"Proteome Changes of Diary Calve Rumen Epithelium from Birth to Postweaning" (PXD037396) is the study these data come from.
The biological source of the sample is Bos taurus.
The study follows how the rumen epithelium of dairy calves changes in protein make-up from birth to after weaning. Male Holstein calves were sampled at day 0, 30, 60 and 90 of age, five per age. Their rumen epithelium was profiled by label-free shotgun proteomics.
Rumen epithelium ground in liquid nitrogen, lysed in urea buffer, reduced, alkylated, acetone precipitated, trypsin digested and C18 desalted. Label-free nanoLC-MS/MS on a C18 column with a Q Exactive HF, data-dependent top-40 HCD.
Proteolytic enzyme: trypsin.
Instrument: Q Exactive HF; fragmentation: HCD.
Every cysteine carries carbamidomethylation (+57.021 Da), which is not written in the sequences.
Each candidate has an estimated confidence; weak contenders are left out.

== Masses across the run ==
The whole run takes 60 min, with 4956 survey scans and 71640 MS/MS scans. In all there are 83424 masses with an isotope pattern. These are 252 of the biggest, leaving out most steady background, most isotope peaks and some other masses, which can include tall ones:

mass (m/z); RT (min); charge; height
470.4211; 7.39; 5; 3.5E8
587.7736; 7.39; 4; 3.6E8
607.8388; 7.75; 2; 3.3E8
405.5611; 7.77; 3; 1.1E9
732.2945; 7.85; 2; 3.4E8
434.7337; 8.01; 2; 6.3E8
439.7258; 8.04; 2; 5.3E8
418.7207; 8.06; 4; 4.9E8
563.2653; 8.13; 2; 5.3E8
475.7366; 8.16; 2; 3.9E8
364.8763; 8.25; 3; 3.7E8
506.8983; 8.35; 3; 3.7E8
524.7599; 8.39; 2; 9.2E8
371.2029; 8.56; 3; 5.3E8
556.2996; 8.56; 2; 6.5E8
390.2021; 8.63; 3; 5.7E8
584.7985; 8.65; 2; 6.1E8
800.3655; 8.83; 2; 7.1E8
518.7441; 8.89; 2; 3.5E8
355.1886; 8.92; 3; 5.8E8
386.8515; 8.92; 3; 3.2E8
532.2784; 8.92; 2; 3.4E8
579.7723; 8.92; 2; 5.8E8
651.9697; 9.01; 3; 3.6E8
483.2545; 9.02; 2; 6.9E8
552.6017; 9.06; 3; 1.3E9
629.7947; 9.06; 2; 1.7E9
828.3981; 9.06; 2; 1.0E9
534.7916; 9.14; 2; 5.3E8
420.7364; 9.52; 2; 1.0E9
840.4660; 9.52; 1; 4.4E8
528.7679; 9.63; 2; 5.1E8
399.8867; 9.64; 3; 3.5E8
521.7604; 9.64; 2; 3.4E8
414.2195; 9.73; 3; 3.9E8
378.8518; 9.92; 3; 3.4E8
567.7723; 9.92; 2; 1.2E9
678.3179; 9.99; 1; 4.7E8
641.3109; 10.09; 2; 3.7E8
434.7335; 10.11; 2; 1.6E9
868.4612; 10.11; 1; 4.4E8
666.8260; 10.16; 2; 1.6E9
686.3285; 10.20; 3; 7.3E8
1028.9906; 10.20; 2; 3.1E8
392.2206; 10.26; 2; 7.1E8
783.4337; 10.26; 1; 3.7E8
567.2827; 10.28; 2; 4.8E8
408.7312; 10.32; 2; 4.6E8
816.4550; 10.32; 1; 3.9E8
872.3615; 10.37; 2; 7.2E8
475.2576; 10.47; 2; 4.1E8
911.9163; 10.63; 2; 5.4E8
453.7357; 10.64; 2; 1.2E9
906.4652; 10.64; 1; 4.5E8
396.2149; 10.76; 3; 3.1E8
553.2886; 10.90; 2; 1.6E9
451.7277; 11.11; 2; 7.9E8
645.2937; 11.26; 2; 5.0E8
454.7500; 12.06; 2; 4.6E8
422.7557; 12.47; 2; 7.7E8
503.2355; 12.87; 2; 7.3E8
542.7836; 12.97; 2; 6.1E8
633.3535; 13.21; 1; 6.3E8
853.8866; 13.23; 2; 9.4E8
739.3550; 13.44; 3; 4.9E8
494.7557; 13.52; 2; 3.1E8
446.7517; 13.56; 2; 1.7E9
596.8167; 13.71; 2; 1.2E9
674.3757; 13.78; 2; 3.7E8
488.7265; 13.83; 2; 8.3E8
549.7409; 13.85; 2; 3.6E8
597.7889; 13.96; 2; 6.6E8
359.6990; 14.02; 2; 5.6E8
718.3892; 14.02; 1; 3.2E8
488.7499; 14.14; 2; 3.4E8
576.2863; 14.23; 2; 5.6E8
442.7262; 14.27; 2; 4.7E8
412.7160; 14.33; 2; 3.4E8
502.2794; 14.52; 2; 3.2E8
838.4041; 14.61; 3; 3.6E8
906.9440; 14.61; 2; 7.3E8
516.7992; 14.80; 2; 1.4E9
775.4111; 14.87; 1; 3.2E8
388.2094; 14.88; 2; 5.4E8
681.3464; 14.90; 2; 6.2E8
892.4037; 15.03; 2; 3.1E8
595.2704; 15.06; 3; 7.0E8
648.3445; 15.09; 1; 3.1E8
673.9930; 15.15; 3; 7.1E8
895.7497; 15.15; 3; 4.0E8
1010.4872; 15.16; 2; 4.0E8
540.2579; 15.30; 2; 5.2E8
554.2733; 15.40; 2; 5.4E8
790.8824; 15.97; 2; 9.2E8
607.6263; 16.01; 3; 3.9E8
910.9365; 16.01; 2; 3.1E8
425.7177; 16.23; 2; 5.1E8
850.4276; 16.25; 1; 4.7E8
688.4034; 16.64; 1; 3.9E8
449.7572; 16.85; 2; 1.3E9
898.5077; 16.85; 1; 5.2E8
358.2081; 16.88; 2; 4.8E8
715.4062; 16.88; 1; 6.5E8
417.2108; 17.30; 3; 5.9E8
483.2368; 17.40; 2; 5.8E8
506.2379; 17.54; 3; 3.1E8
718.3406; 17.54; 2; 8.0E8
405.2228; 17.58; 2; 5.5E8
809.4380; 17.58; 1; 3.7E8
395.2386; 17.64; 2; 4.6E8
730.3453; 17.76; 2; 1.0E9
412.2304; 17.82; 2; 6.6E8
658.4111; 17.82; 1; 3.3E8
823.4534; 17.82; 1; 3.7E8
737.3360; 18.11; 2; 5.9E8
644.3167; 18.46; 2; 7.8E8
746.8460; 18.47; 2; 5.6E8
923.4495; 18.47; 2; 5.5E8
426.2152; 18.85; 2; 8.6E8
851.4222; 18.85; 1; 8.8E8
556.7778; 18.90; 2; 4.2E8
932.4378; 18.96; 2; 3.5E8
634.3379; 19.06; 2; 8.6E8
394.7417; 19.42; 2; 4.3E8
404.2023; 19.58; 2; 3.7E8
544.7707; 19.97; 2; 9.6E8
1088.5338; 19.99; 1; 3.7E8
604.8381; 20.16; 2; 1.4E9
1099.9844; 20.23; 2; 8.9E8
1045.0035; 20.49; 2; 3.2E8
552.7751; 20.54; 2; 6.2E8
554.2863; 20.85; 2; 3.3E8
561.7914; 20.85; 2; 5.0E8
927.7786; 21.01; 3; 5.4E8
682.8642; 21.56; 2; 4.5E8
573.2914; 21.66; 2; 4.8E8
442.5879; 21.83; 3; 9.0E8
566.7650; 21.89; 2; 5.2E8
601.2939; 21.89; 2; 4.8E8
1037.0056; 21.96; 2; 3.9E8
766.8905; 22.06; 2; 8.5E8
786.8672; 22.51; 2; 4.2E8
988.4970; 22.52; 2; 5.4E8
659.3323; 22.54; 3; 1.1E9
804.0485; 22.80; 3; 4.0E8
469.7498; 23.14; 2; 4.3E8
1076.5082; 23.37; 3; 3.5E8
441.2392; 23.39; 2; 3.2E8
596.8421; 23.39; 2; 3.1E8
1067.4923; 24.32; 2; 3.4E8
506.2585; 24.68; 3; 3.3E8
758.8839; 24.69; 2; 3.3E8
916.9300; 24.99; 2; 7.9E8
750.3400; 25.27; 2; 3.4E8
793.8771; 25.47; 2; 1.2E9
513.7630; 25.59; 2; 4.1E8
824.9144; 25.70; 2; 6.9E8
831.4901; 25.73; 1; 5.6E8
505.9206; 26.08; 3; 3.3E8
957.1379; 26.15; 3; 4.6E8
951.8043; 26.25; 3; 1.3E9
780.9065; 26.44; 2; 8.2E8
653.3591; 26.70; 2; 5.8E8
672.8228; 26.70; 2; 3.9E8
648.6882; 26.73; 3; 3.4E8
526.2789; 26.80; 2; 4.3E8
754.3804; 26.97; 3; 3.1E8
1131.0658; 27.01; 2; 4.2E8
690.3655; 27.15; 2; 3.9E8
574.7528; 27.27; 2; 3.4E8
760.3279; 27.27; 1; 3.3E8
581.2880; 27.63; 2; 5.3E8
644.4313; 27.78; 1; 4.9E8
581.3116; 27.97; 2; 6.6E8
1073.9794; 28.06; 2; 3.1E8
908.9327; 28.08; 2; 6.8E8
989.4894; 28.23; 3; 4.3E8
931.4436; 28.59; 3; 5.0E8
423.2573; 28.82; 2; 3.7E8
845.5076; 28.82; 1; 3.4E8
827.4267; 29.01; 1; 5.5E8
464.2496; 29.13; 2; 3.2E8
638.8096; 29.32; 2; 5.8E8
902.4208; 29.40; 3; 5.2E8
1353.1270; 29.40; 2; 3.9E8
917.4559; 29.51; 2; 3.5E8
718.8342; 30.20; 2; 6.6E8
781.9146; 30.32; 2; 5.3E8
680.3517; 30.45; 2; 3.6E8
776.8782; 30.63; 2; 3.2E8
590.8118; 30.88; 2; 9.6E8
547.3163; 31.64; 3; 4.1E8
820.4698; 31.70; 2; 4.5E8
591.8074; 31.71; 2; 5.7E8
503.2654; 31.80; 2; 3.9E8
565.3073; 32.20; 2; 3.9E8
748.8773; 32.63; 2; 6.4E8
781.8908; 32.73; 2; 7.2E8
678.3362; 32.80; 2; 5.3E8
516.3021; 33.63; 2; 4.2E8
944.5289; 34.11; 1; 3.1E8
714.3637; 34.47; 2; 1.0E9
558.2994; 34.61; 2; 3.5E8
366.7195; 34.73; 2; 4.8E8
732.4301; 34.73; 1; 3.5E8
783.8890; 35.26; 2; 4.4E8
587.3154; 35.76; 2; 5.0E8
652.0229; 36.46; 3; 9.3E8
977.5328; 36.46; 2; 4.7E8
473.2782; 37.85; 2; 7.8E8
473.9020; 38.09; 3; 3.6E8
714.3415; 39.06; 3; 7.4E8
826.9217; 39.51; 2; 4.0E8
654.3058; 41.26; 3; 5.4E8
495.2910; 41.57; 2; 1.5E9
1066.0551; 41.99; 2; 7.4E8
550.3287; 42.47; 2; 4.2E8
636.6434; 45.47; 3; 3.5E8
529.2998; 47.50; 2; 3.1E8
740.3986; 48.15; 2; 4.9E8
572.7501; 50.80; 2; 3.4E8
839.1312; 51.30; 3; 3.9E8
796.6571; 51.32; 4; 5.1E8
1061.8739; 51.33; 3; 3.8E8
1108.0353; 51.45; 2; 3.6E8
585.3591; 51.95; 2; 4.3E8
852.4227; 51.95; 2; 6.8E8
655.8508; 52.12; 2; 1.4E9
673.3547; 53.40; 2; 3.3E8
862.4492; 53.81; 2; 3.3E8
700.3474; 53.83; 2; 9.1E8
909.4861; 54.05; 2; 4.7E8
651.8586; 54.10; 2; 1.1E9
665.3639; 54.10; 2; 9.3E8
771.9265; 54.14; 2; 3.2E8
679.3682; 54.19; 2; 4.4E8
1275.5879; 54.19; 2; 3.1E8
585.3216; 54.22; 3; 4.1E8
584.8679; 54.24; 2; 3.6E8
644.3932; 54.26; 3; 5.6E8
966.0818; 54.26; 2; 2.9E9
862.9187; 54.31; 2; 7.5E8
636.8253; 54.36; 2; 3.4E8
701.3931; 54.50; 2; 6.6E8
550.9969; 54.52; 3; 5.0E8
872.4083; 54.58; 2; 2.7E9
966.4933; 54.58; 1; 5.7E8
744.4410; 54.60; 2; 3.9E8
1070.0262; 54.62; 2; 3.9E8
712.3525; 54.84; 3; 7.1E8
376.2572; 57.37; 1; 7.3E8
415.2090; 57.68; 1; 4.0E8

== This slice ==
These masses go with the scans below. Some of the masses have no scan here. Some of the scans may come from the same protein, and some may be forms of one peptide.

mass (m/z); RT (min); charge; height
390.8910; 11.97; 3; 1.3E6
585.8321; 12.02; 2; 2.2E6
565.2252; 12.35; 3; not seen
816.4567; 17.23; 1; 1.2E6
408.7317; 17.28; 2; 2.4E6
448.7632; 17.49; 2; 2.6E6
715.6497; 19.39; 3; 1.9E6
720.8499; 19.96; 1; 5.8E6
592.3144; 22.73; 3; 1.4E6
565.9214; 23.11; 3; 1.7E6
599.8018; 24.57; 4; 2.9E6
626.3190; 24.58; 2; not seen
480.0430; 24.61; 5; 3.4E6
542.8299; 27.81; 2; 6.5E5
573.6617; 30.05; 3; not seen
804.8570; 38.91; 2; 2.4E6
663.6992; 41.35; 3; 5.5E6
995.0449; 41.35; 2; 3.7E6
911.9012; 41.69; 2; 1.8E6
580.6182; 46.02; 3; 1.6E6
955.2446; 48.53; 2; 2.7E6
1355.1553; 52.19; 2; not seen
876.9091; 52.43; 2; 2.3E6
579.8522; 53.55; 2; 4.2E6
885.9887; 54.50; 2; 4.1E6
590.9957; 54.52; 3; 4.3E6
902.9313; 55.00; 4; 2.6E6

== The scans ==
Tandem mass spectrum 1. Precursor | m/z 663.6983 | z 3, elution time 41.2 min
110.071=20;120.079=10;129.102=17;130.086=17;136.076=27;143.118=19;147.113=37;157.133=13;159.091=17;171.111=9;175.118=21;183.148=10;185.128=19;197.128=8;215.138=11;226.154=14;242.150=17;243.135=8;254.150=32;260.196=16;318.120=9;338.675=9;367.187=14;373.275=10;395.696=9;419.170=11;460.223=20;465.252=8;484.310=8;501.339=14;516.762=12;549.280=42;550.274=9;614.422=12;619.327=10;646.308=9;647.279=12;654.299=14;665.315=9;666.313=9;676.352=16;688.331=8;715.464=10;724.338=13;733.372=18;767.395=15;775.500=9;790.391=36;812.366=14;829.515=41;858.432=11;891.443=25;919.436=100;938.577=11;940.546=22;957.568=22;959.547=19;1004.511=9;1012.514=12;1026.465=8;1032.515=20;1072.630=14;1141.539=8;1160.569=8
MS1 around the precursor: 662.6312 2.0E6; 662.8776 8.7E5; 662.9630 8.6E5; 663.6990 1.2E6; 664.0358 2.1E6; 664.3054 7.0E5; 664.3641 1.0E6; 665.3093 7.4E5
Interpreted peaks: 129.102 = y1-H2O, 130.086 = y1-NH3, 147.113 = y1, 197.128 = int(TL-H2O), 215.138 = int(TL), 242.150 = int(LQ), 243.135 = int(EL), 260.196 = y2, 338.675 = b8^2, 367.187 = b9^2, 373.275 = y3, 395.696 = b10^2, 460.223 = b11^2, 465.252 = b5, 484.310 = y4-NH3, 501.339 = y4, 516.762 = b12^2, 614.422 = y5, 619.327 = b7, 676.352 = b8, 688.331 = b15^2, 715.464 = y6, 733.372 = b9, 790.391 = b10, 829.515 = y7, 891.443 = a11, 919.436 = b11, 940.546 = y8-NH3, 957.568 = y8, 1032.515 = b12, 1160.569 = b13
Shortlist:
1) RPPGGPGGGGELQNTLQLIK (confidence 0.99)

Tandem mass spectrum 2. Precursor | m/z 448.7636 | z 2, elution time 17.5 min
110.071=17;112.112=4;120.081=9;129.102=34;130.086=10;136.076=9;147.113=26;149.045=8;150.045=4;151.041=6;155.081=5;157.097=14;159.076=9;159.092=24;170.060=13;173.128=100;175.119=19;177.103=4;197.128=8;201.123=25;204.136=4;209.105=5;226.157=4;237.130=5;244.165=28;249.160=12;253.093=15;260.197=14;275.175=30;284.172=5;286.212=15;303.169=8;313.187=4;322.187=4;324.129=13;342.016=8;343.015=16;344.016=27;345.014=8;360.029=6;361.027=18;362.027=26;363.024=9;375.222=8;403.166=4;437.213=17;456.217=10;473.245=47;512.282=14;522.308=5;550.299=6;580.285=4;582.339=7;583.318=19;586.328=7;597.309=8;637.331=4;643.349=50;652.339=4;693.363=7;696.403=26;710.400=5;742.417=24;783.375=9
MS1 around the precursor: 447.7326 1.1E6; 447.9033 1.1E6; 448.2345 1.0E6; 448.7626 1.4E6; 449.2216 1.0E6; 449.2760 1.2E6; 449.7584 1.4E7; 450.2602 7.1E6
Interpreted peaks: 110.071 = H immonium, 129.102 = y1-H2O, 130.086 = y1-NH3, 147.113 = y1, 173.128 = a2, 201.123 = b2, 260.197 = y2, 286.212 = a3, 322.187 = int(LAH), 324.129 = int(AHD), 375.222 = y3, 437.213 = int(LAHD), 512.282 = y4, 522.308 = b5, 583.318 = y5, 637.331 = b6, 696.403 = y6
Shortlist:
1) SLLAHDLK (confidence 0.99)

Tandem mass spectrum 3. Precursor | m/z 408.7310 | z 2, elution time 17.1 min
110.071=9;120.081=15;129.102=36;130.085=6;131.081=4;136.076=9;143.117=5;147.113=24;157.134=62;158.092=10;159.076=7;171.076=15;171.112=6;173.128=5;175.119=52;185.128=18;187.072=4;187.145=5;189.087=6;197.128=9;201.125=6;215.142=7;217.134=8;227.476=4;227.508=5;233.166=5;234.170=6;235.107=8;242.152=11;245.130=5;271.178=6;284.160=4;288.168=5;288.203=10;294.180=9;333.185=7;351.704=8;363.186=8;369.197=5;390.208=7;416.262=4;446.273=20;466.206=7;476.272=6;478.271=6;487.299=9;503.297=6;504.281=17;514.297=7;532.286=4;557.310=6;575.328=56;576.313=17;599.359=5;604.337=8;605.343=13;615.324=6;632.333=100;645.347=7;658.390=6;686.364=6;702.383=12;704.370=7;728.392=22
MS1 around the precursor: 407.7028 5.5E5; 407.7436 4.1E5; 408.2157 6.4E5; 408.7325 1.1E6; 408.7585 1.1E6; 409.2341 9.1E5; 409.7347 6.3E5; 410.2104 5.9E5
Interpreted peaks: 157.134 = a2, 158.092 = y1-NH3, 175.119 = y1, 185.128 = b2, 242.152 = b3, 333.185 = y3, 446.273 = y4, 557.310 = y5-H2O, 632.333 = y6, 728.392 = y7-NH3
Shortlist:
1) ALGELSAR (confidence 0.95)

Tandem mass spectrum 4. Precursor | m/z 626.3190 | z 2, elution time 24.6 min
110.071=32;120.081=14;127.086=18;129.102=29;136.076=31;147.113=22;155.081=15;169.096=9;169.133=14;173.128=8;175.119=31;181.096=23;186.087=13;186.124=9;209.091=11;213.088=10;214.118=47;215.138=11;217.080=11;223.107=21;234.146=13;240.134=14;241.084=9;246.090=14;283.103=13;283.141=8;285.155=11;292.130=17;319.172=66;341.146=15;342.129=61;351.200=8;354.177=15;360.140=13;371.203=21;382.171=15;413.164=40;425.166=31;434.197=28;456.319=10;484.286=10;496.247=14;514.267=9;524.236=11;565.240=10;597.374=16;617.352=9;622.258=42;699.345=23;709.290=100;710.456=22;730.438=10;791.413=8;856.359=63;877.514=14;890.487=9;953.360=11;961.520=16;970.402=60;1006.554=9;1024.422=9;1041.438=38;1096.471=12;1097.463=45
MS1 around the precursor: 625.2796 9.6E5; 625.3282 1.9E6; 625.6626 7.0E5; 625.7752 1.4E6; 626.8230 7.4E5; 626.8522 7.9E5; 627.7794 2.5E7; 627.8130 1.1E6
Interpreted peaks: 120.081 = F immonium, 129.102 = y1-H2O, 147.113 = y1, 246.090 = b2, 730.438 = y6, 877.514 = y7, 1006.554 = y8
Shortlist:
1) MNEFLENVKK (confidence 0.90)
Looks chimeric with: EPTDVIIIHSK, charge 2, m/z 626.35; its peaks: 234.146 = y2, 371.203 = y3, 484.286 = y4, 597.374 = y5, 710.456 = y6

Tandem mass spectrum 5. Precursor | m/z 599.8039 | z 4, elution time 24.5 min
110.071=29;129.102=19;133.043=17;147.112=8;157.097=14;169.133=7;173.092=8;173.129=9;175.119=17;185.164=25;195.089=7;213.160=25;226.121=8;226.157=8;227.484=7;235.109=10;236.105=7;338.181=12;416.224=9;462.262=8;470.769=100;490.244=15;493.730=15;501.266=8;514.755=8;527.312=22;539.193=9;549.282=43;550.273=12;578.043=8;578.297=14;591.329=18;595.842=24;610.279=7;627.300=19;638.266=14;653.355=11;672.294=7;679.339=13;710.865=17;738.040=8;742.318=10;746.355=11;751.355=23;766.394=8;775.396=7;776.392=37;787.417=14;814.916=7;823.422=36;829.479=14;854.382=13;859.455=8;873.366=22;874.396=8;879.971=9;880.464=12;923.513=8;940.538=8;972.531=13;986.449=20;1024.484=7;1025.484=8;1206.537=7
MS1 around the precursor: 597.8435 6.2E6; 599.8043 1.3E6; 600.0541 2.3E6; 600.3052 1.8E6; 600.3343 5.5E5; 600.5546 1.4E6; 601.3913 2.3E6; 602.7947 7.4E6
Interpreted peaks: 110.071 = H immonium, 133.043 = C(cam) immonium, 157.097 = a2, 175.119 = y1, 185.164 = int(VL-CO), 195.089 = int(GH), 213.160 = int(VL), 226.121 = int(PQ), 416.224 = y4, 462.262 = y9-NH3^2, 470.769 = y9^2, 527.312 = y10^2, 549.282 = y15^3, 578.043 = y21^4, 578.297 = y21^4 iso1, 595.842 = y11^2, 610.279 = a6, 638.266 = b6, 653.355 = y12^2, 672.294 = b12^2, 710.865 = y13^2, 738.040 = y20^3, 751.355 = b7, 814.916 = y15-NH3^2, 823.422 = y15^2, 879.971 = y16^2, 880.464 = y16^2 iso1, 923.513 = y9-NH3, 940.538 = y9
Shortlist:
1) SPCGHVLPQDDHIPGTLRPGSR (confidence 0.99)

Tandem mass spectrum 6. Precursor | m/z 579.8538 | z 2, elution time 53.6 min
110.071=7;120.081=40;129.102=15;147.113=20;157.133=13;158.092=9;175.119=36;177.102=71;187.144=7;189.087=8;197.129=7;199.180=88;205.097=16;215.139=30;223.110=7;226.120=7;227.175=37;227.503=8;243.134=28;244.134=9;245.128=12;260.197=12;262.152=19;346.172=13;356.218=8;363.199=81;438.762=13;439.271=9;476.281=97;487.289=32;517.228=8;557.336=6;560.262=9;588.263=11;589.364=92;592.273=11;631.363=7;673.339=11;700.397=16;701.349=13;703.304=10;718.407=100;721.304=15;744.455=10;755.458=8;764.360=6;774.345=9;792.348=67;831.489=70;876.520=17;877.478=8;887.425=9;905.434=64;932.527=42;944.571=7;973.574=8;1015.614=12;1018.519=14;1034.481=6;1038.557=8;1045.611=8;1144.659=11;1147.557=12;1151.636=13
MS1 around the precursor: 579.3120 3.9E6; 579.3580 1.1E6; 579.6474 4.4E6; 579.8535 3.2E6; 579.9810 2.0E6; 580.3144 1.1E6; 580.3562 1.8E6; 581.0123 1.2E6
Interpreted peaks: 129.102 = y1-H2O, 147.113 = y1, 199.180 = a2, 227.175 = b2, 260.197 = y2, 631.363 = y5, 744.455 = y6, 831.489 = y7, 932.527 = y8, 1045.611 = y9
Shortlist:
1) LLTSLEELIK (confidence 0.99)

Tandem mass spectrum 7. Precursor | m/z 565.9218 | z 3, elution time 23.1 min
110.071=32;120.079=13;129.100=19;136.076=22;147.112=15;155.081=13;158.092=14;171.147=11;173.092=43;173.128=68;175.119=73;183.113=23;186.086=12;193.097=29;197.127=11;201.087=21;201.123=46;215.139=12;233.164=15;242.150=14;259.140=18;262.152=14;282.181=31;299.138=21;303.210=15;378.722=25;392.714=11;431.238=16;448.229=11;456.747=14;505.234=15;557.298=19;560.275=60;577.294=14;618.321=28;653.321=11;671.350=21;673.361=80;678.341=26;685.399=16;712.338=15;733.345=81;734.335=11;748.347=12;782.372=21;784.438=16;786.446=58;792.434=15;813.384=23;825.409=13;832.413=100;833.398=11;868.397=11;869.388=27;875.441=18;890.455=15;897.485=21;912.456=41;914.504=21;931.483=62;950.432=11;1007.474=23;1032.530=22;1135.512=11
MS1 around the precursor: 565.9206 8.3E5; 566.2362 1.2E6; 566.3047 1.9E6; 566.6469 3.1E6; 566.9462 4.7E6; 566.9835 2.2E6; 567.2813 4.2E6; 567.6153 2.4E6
Interpreted peaks: 110.071 = H immonium, 136.076 = Y immonium, 158.092 = y1-NH3, 173.092 = a2, 175.119 = y1, 201.087 = b2, 262.152 = y2, 448.229 = y3, 712.338 = y5, 748.347 = y12^2, 813.384 = y6, 950.432 = y7, 1007.474 = y8, 1135.512 = y9
Shortlist:
1) AECSLQGHTTYWSR (confidence 0.99)
Looks chimeric with: VTVVDINESR, charge 2, m/z 566.30; its peaks: 201.123 = b2, 505.234 = y4, 618.321 = y5, 733.345 = y6, 832.413 = y7, 931.483 = y8, 1032.530 = y9

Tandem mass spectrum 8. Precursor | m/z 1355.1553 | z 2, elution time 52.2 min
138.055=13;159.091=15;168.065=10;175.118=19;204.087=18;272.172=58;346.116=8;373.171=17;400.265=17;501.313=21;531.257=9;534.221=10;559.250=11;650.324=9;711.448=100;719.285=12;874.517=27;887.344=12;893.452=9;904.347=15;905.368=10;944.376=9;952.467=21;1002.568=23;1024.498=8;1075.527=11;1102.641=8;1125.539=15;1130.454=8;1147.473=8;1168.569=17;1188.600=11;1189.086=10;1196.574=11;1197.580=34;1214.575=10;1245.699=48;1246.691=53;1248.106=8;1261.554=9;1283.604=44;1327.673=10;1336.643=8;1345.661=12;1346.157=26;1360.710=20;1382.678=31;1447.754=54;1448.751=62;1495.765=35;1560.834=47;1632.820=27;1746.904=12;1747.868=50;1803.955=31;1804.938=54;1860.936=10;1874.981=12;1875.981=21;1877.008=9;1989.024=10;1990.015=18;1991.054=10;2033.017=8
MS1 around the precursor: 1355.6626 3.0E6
Interpreted peaks: 159.091 = W immonium, 175.118 = y1, 272.172 = y2, 346.116 = int(CNA), 373.171 = b4, 400.265 = y3, 501.313 = y4, 531.257 = a5, 559.250 = b5, 711.448 = y6, 719.285 = b6, 874.517 = y7, 887.344 = b8-NH3, 893.452 = y16-H2O^2, 904.347 = b8, 1002.568 = y8, 1130.454 = b10-NH3, 1147.473 = b10, 1245.699 = y11, 1246.691 = y11 iso1, 1345.661 = precursor-NH3^2, 1346.157 = precursor-NH3^2 iso1, 1360.710 = y12, 1447.754 = y13, 1448.751 = y13 iso1, 1560.834 = y14, 1746.904 = y15, 1803.955 = y16, 1874.981 = y17, 1875.981 = y17 iso1, 1989.024 = y18, 1990.015 = y18 iso1
Shortlist:
1) SGLDWCNAGWLSDGSVQYPITKPR isolated at M+2 (confidence 0.95)

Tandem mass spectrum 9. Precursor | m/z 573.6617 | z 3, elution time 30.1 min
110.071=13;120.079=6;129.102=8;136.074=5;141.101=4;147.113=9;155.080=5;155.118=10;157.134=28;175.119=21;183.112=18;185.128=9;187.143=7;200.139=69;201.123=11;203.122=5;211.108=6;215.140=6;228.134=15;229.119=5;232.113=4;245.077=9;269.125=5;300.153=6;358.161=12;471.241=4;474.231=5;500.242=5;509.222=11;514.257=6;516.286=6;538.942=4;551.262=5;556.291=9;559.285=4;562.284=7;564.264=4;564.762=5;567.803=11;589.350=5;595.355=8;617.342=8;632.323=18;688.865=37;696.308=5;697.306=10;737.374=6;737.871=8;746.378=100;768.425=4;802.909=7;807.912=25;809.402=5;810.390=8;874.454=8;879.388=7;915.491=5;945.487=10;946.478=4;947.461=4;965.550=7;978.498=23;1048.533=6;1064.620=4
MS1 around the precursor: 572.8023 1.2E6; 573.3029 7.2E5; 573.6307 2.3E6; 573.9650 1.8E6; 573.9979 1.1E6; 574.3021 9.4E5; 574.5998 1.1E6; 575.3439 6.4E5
Interpreted peaks: 110.071 = H immonium, 129.102 = y1-H2O, 147.113 = y1, 157.134 = a2, 185.128 = b2, 300.153 = b3, 589.350 = y10^2, 595.355 = y5, 965.550 = y8, 1064.620 = y9
Shortlist:
1) ALDEILVNQKPTLHK (confidence 0.90)

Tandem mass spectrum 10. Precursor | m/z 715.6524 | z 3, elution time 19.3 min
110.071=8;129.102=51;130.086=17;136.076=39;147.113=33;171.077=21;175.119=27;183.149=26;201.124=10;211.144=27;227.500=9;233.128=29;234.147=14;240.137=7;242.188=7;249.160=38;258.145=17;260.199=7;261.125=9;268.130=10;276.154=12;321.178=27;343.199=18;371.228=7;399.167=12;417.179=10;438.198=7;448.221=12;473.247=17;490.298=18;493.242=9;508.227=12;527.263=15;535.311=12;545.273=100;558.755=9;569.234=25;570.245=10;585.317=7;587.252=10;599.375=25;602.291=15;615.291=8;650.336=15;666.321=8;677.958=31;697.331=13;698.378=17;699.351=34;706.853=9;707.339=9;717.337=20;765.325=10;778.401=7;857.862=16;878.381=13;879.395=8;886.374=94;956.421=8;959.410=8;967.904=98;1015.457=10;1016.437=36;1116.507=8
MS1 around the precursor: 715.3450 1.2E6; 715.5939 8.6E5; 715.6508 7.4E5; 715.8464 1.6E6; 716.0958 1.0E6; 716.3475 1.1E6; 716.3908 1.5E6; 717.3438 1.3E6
Interpreted peaks: 136.076 = Y immonium, 175.119 = y1, 183.149 = a2, 211.144 = b2, 438.198 = int(PEGPG), 473.247 = y5, 602.291 = y6, 677.958 = y18^3, 699.351 = y7, 765.325 = y13^2, 857.862 = y15^2, 886.374 = y16^2, 956.421 = y9, 967.904 = y17^2, 1016.437 = y18^2
Shortlist:
1) LPYGGQCRPCPCPEGPGSR (confidence 0.99)

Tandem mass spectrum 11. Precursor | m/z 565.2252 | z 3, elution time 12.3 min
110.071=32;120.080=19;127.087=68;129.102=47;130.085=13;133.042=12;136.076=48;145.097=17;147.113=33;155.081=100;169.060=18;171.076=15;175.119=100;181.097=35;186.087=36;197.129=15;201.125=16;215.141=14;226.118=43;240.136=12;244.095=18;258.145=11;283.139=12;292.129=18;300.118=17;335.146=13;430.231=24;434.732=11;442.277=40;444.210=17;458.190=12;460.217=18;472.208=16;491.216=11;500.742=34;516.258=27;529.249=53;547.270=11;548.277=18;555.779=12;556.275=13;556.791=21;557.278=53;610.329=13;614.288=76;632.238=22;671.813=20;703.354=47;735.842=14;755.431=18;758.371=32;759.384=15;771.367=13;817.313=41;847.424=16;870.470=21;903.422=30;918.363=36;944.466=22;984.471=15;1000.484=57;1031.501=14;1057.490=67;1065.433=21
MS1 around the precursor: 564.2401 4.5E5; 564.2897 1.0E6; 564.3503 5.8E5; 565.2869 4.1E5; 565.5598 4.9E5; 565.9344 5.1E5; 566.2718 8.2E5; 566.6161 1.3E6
Interpreted peaks: 110.071 = H immonium, 120.080 = F immonium, 127.087 = a2, 133.042 = C(cam) immonium, 155.081 = b2, 175.119 = y1, 226.118 = b3, 335.146 = y2, 472.208 = y3, 632.238 = y4, 817.313 = y6, 918.363 = y7, 1065.433 = y8
Shortlist:
1) GPACNEFTGQCHCR (confidence 0.99)

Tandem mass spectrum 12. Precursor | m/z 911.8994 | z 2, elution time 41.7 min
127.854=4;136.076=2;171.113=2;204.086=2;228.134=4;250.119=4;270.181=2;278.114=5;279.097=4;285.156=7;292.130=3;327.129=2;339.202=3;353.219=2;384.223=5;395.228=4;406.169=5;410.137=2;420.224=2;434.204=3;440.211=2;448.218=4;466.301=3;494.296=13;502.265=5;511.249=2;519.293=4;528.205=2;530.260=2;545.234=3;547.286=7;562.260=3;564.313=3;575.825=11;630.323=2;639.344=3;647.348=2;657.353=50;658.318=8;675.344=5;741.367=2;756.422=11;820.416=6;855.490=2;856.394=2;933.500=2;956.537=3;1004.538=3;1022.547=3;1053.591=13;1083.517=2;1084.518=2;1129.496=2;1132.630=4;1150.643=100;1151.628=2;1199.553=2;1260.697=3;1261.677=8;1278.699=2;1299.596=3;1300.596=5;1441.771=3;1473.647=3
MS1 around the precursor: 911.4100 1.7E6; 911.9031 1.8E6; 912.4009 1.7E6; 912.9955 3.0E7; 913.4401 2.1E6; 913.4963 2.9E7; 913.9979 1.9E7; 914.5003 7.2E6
Interpreted peaks: 136.076 = Y immonium, 279.097 = b2, 410.137 = b3, 1084.518 = y9, 1199.553 = y10, 1300.596 = y11
Shortlist:
1) YDMITDCGYTISQ[+0.9840]VR (confidence 0.50)

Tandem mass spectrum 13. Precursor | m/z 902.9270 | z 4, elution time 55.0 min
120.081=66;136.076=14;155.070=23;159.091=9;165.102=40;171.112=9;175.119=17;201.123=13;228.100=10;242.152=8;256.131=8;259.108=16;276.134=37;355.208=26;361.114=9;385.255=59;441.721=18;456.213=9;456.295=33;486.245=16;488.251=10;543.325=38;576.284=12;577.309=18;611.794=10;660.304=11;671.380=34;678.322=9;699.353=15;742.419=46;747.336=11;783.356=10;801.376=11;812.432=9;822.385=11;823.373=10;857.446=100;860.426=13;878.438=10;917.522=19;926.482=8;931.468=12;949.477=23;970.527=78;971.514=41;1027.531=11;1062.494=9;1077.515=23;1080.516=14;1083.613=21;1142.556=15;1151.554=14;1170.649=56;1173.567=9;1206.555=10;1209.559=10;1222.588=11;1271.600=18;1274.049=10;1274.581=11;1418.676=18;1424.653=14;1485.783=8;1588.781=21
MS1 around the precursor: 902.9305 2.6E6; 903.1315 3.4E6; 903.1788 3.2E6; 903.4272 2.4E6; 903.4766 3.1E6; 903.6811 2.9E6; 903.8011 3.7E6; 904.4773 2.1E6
Interpreted peaks: 120.081 = F immonium, 136.076 = Y immonium, 201.123 = y2-NH3, 259.108 = b2-NH3, 276.134 = b2, 355.208 = y3, 361.114 = int(EAC), 699.353 = y6, 812.432 = y7, 822.385 = b8, 926.482 = y8, 1027.531 = y9, 1142.556 = y10, 1173.567 = y20^2, 1271.600 = y11, 1418.676 = y12, 1588.781 = y14
Shortlist:
1) FQSSAVMALQEACEAYLVGLFEDTNLCAIHAK with a sodium ion in place of a proton (+21.982 Da); the site is not settled (confidence 0.40)

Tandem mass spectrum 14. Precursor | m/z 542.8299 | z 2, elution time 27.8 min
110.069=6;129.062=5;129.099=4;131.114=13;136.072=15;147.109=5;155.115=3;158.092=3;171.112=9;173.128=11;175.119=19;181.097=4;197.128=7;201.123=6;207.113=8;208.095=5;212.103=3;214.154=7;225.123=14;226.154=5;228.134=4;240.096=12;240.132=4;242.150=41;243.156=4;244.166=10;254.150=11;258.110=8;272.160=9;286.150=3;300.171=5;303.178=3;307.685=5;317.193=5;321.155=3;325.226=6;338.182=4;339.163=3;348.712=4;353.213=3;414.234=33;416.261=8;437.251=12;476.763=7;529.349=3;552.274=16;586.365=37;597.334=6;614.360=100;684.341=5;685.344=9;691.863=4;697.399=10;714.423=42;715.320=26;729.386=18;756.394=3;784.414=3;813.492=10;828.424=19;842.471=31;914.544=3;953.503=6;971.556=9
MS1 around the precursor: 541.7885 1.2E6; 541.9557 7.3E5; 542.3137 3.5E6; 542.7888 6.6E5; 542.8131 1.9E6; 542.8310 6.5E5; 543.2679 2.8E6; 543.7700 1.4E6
Interpreted peaks: 158.092 = y1-NH3, 171.112 = b2, 175.119 = y1, 242.150 = int(VAA), 244.166 = a3, 254.150 = b3-H2O, 272.160 = b3, 317.193 = y3, 416.261 = y4, 529.349 = y5, 586.365 = y6, 697.399 = y7-NH3, 714.423 = y7, 813.492 = y8, 914.544 = y9, 971.556 = y10
Shortlist:
1) LGTVQGIVAAR (confidence 0.99)

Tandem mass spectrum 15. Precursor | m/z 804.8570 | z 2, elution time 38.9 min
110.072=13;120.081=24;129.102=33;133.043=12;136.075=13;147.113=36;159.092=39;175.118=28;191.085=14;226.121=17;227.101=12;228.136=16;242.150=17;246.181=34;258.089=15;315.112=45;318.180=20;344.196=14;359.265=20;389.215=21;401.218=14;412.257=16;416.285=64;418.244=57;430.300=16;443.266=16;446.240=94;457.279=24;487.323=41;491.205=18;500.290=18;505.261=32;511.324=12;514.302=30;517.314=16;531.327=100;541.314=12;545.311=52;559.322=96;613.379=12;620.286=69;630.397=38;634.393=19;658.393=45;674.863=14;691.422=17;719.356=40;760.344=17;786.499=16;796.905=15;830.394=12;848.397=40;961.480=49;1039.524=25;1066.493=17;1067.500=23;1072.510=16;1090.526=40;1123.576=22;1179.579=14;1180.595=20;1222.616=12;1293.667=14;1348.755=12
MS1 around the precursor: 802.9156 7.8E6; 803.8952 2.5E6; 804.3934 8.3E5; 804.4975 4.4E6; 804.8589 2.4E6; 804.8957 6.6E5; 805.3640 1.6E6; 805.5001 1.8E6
Interpreted peaks: 129.102 = y1-H2O, 147.113 = y1, 159.092 = W immonium, 191.085 = a2, 258.089 = b3-H2O, 315.112 = b4-H2O, 505.261 = y5, 620.286 = y6, 719.356 = y7, 830.394 = y8-H2O, 848.397 = y8, 961.480 = y9, 1072.510 = y10-H2O, 1090.526 = y10
Shortlist:
1) MSGGWELEVN[+0.9840]GTEAK (confidence 0.98)

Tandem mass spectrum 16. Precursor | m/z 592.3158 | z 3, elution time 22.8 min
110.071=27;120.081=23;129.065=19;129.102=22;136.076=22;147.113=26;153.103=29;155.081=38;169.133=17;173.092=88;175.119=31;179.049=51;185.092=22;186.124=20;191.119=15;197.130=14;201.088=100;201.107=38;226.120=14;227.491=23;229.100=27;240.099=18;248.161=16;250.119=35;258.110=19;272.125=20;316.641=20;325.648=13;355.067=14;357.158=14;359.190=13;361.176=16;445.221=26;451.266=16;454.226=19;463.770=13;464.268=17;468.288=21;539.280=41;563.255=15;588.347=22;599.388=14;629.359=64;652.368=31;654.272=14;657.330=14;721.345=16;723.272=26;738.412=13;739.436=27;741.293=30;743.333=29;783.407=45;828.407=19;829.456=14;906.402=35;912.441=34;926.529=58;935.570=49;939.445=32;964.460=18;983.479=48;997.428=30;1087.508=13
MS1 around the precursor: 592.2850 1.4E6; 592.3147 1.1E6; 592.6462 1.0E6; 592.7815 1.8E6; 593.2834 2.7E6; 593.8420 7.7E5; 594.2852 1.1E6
Interpreted peaks: 110.071 = H immonium, 129.102 = y1-H2O, 147.113 = y1, 468.288 = y9^2, 654.272 = b6, 739.436 = y7, 741.293 = b7, 935.570 = y9
Shortlist:
1) HLEGGCSVPVAVHTAIK (confidence 0.90)
Looks chimeric with: AEAEMLYQTK, charge 2, m/z 592.28; its peaks: 201.088 = b2, 248.161 = y2, 272.125 = b3, 539.280 = y4, 652.368 = y5, 783.407 = y6

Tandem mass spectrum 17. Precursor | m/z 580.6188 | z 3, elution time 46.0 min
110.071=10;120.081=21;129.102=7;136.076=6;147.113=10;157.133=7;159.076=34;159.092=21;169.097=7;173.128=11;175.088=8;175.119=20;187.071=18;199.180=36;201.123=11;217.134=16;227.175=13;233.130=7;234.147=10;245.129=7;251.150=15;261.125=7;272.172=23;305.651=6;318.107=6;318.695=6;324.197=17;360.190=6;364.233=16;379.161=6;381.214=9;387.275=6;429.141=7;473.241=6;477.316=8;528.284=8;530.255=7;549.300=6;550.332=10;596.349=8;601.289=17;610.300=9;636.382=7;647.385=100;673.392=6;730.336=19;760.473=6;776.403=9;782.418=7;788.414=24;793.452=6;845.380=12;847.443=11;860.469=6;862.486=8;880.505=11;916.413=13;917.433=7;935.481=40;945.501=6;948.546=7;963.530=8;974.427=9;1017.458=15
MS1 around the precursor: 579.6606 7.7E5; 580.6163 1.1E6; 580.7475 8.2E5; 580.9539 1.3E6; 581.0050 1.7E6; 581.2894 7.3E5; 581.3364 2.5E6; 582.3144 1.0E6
Interpreted peaks: 110.071 = H immonium, 120.081 = F immonium, 159.092 = W immonium, 175.119 = y1, 217.134 = a2, 245.129 = b2, 272.172 = y2, 305.651 = b5^2, 473.241 = b4, 530.255 = y4, 601.289 = y5, 610.300 = b5, 730.336 = y6, 916.413 = y7, 1017.458 = y8
Shortlist:
1) PFLDHLTWEAEEPR (confidence 0.99)

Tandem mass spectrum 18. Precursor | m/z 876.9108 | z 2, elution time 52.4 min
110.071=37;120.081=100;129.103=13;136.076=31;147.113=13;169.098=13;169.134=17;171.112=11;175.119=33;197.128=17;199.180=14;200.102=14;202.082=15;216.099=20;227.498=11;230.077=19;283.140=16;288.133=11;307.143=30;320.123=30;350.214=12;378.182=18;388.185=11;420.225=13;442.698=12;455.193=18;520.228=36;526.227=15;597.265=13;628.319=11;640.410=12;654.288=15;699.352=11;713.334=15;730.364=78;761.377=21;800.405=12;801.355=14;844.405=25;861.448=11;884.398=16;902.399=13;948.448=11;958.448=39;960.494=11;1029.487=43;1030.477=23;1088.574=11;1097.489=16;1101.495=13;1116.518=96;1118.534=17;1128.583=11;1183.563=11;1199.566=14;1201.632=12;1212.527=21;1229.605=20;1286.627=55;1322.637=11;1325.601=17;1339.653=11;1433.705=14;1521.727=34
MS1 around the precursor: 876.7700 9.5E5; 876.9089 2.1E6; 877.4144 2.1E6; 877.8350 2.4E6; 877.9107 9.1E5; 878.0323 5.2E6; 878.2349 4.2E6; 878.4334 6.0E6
Interpreted peaks: 120.081 = F immonium, 171.112 = int(GL), 175.119 = y1, 320.123 = b3, 520.228 = y4, 713.334 = y6-NH3, 730.364 = y6, 844.405 = y7, 958.448 = y8, 1029.487 = y9, 1116.518 = y10, 1229.605 = y11, 1286.627 = y12
Shortlist:
1) DGFFGLSANNPLGCQR (confidence 0.99)

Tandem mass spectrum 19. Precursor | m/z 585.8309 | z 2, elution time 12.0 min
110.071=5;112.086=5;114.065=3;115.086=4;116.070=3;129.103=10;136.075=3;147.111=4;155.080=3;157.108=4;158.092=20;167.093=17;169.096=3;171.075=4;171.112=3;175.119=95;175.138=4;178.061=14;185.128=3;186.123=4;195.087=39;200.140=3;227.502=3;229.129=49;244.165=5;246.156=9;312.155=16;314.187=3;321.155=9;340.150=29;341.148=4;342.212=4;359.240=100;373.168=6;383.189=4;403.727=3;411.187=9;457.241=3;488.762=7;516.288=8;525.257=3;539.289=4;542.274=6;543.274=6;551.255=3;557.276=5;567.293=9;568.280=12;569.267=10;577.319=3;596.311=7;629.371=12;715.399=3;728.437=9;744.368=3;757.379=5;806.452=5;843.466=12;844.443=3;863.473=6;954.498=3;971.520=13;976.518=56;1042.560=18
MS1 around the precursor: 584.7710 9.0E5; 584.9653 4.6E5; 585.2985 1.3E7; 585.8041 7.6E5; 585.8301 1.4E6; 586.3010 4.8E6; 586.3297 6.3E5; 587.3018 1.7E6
Interpreted peaks: 112.086 = R-NH3 immonium, 157.108 = y1-H2O, 158.092 = y1-NH3, 175.119 = y1, 200.140 = b2, 229.129 = y2-NH3, 246.156 = y2, 516.288 = y5, 577.319 = precursor-NH3^2, 629.371 = y6, 728.437 = y7, 843.466 = y8, 954.498 = y9-NH3, 971.520 = y9, 1042.560 = y10
Shortlist:
1) KAQDVLAAQAR (confidence 0.99)

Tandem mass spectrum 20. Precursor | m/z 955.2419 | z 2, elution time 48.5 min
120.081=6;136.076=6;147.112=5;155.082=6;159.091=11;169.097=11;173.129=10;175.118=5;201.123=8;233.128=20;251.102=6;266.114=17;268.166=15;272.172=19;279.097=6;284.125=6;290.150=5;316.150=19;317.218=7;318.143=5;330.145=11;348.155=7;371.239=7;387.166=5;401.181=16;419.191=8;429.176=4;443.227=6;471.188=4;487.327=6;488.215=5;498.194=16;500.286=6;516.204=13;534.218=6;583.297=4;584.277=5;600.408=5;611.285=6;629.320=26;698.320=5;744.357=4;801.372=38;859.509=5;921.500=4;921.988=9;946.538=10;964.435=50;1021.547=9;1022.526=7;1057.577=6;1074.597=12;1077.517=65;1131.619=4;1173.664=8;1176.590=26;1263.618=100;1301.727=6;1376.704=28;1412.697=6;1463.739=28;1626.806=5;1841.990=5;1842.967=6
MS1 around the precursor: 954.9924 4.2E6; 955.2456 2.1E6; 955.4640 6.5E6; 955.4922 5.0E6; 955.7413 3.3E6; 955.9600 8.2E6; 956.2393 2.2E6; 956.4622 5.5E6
Interpreted peaks: -
Shortlist: not identified
A peptide near this m/z would explain some peaks: EGPYSISVLYGDEEVPR, charge 2, m/z 955.46; its peaks: 175.118 = y1, 272.172 = y2, 284.125 = b3, 371.239 = y3, 500.286 = y4, 534.218 = b5, 744.357 = y6, 801.372 = y7, 964.435 = y8, 1077.517 = y9, 1176.590 = y10, 1263.618 = y11, 1376.704 = y12, 1463.739 = y13, 1626.806 = y14

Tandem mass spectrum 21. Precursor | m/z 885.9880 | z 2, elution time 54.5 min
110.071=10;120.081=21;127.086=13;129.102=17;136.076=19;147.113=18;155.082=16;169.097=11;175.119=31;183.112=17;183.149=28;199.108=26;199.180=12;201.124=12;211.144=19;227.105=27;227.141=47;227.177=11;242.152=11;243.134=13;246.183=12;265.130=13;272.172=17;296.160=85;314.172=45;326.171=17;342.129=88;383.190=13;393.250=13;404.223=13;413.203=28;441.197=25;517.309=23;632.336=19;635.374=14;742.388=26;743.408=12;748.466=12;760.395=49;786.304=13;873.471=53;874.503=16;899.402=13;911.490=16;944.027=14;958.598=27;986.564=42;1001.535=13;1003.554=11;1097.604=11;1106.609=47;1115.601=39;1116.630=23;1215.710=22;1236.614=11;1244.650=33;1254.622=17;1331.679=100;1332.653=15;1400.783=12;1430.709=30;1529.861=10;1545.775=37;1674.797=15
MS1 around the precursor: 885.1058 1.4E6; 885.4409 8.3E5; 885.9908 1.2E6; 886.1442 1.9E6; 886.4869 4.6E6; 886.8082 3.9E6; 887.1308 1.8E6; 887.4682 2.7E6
Interpreted peaks: 120.081 = F immonium, 175.119 = y1, 242.152 = b2, 272.172 = y2, 874.503 = y8, 1003.554 = y9, 1116.630 = y10, 1215.710 = y11, 1400.783 = y13, 1529.861 = y14
Shortlist:
1) LQEGQVLEFVVASVPR (confidence 0.90)

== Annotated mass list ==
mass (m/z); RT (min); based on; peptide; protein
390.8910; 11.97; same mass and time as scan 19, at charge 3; KAQDVLAAQAR; LAMB2
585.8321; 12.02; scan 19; KAQDVLAAQAR; LAMB2
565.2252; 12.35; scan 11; GPACNEFTGQCHCR; LAMB2
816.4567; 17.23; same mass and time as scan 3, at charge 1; ALGELSAR; LAMB2
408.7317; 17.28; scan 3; ALGELSAR; LAMB2
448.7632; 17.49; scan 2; SLLAHDLK; IFI16
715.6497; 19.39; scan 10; LPYGGQCRPCPCPEGPGSR; LAMB2
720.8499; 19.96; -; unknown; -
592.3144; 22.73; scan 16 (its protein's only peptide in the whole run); HLEGGCSVPVAVHTAIK; HMBS (rests on one peptide)
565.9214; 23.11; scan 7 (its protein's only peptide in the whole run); AECSLQGHTTYWSR; LY6G6E (rests on one peptide)
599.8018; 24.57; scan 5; SPCGHVLPQDDHIPGTLRPGSR; LAMB2
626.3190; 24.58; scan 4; MNEFLENVKK; NIPSNAP3A
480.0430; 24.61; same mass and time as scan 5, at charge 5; SPCGHVLPQDDHIPGTLRPGSR; LAMB2
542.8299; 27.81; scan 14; LGTVQGIVAAR; LAMB2
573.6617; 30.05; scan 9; ALDEILVNQKPTLHK; UTRN
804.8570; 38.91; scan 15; MSGGWELEVN[+0.9840]GTEAK; C1QBP
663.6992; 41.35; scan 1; RPPGGPGGGGELQNTLQLIK; OLFML3
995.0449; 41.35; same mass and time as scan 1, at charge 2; RPPGGPGGGGELQNTLQLIK; OLFML3
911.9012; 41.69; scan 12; YDMITDCGYTISQ[+0.9840]VR (only a guess); OLFML3, if the peptide is right
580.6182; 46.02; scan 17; PFLDHLTWEAEEPR; LAMB2
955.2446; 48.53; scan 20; unknown; -
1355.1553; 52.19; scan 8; SGLDWCNAGWLSDGSVQYPITKPR isolated at M+2; HAPLN1
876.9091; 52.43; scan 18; DGFFGLSANNPLGCQR; LAMB2
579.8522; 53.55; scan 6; LLTSLEELIK; UTRN
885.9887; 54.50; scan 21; LQEGQVLEFVVASVPR; LAMB2
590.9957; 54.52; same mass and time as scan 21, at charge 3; LQEGQVLEFVVASVPR; LAMB2
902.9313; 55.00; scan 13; FQSSAVMALQEACEAYLVGLFEDTNLCAIHAK + a sodium ion in place of a proton (+21.982 Da) (site open) (only a guess); Histone H3.1 (P68432), if the peptide is right

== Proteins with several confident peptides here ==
- Scans 3, 5, 10, 11, 14, 17, 18, 19 and 21: 9 peptides of Laminin subunit beta-2 (LAMB2, E1BDK6). These scans cover residues 458-473, 566-579, 606-621, 656-677, 922-940, 1108-1121, 1242-1252, 1393-1400 and 1724-1734 of its 1802 residues.
- Scans 6 and 9: 2 peptides of Utrophin (UTRN, A0AAA9TJR2). These scans cover residues 957-971 and 2569-2578 of its 3439 residues.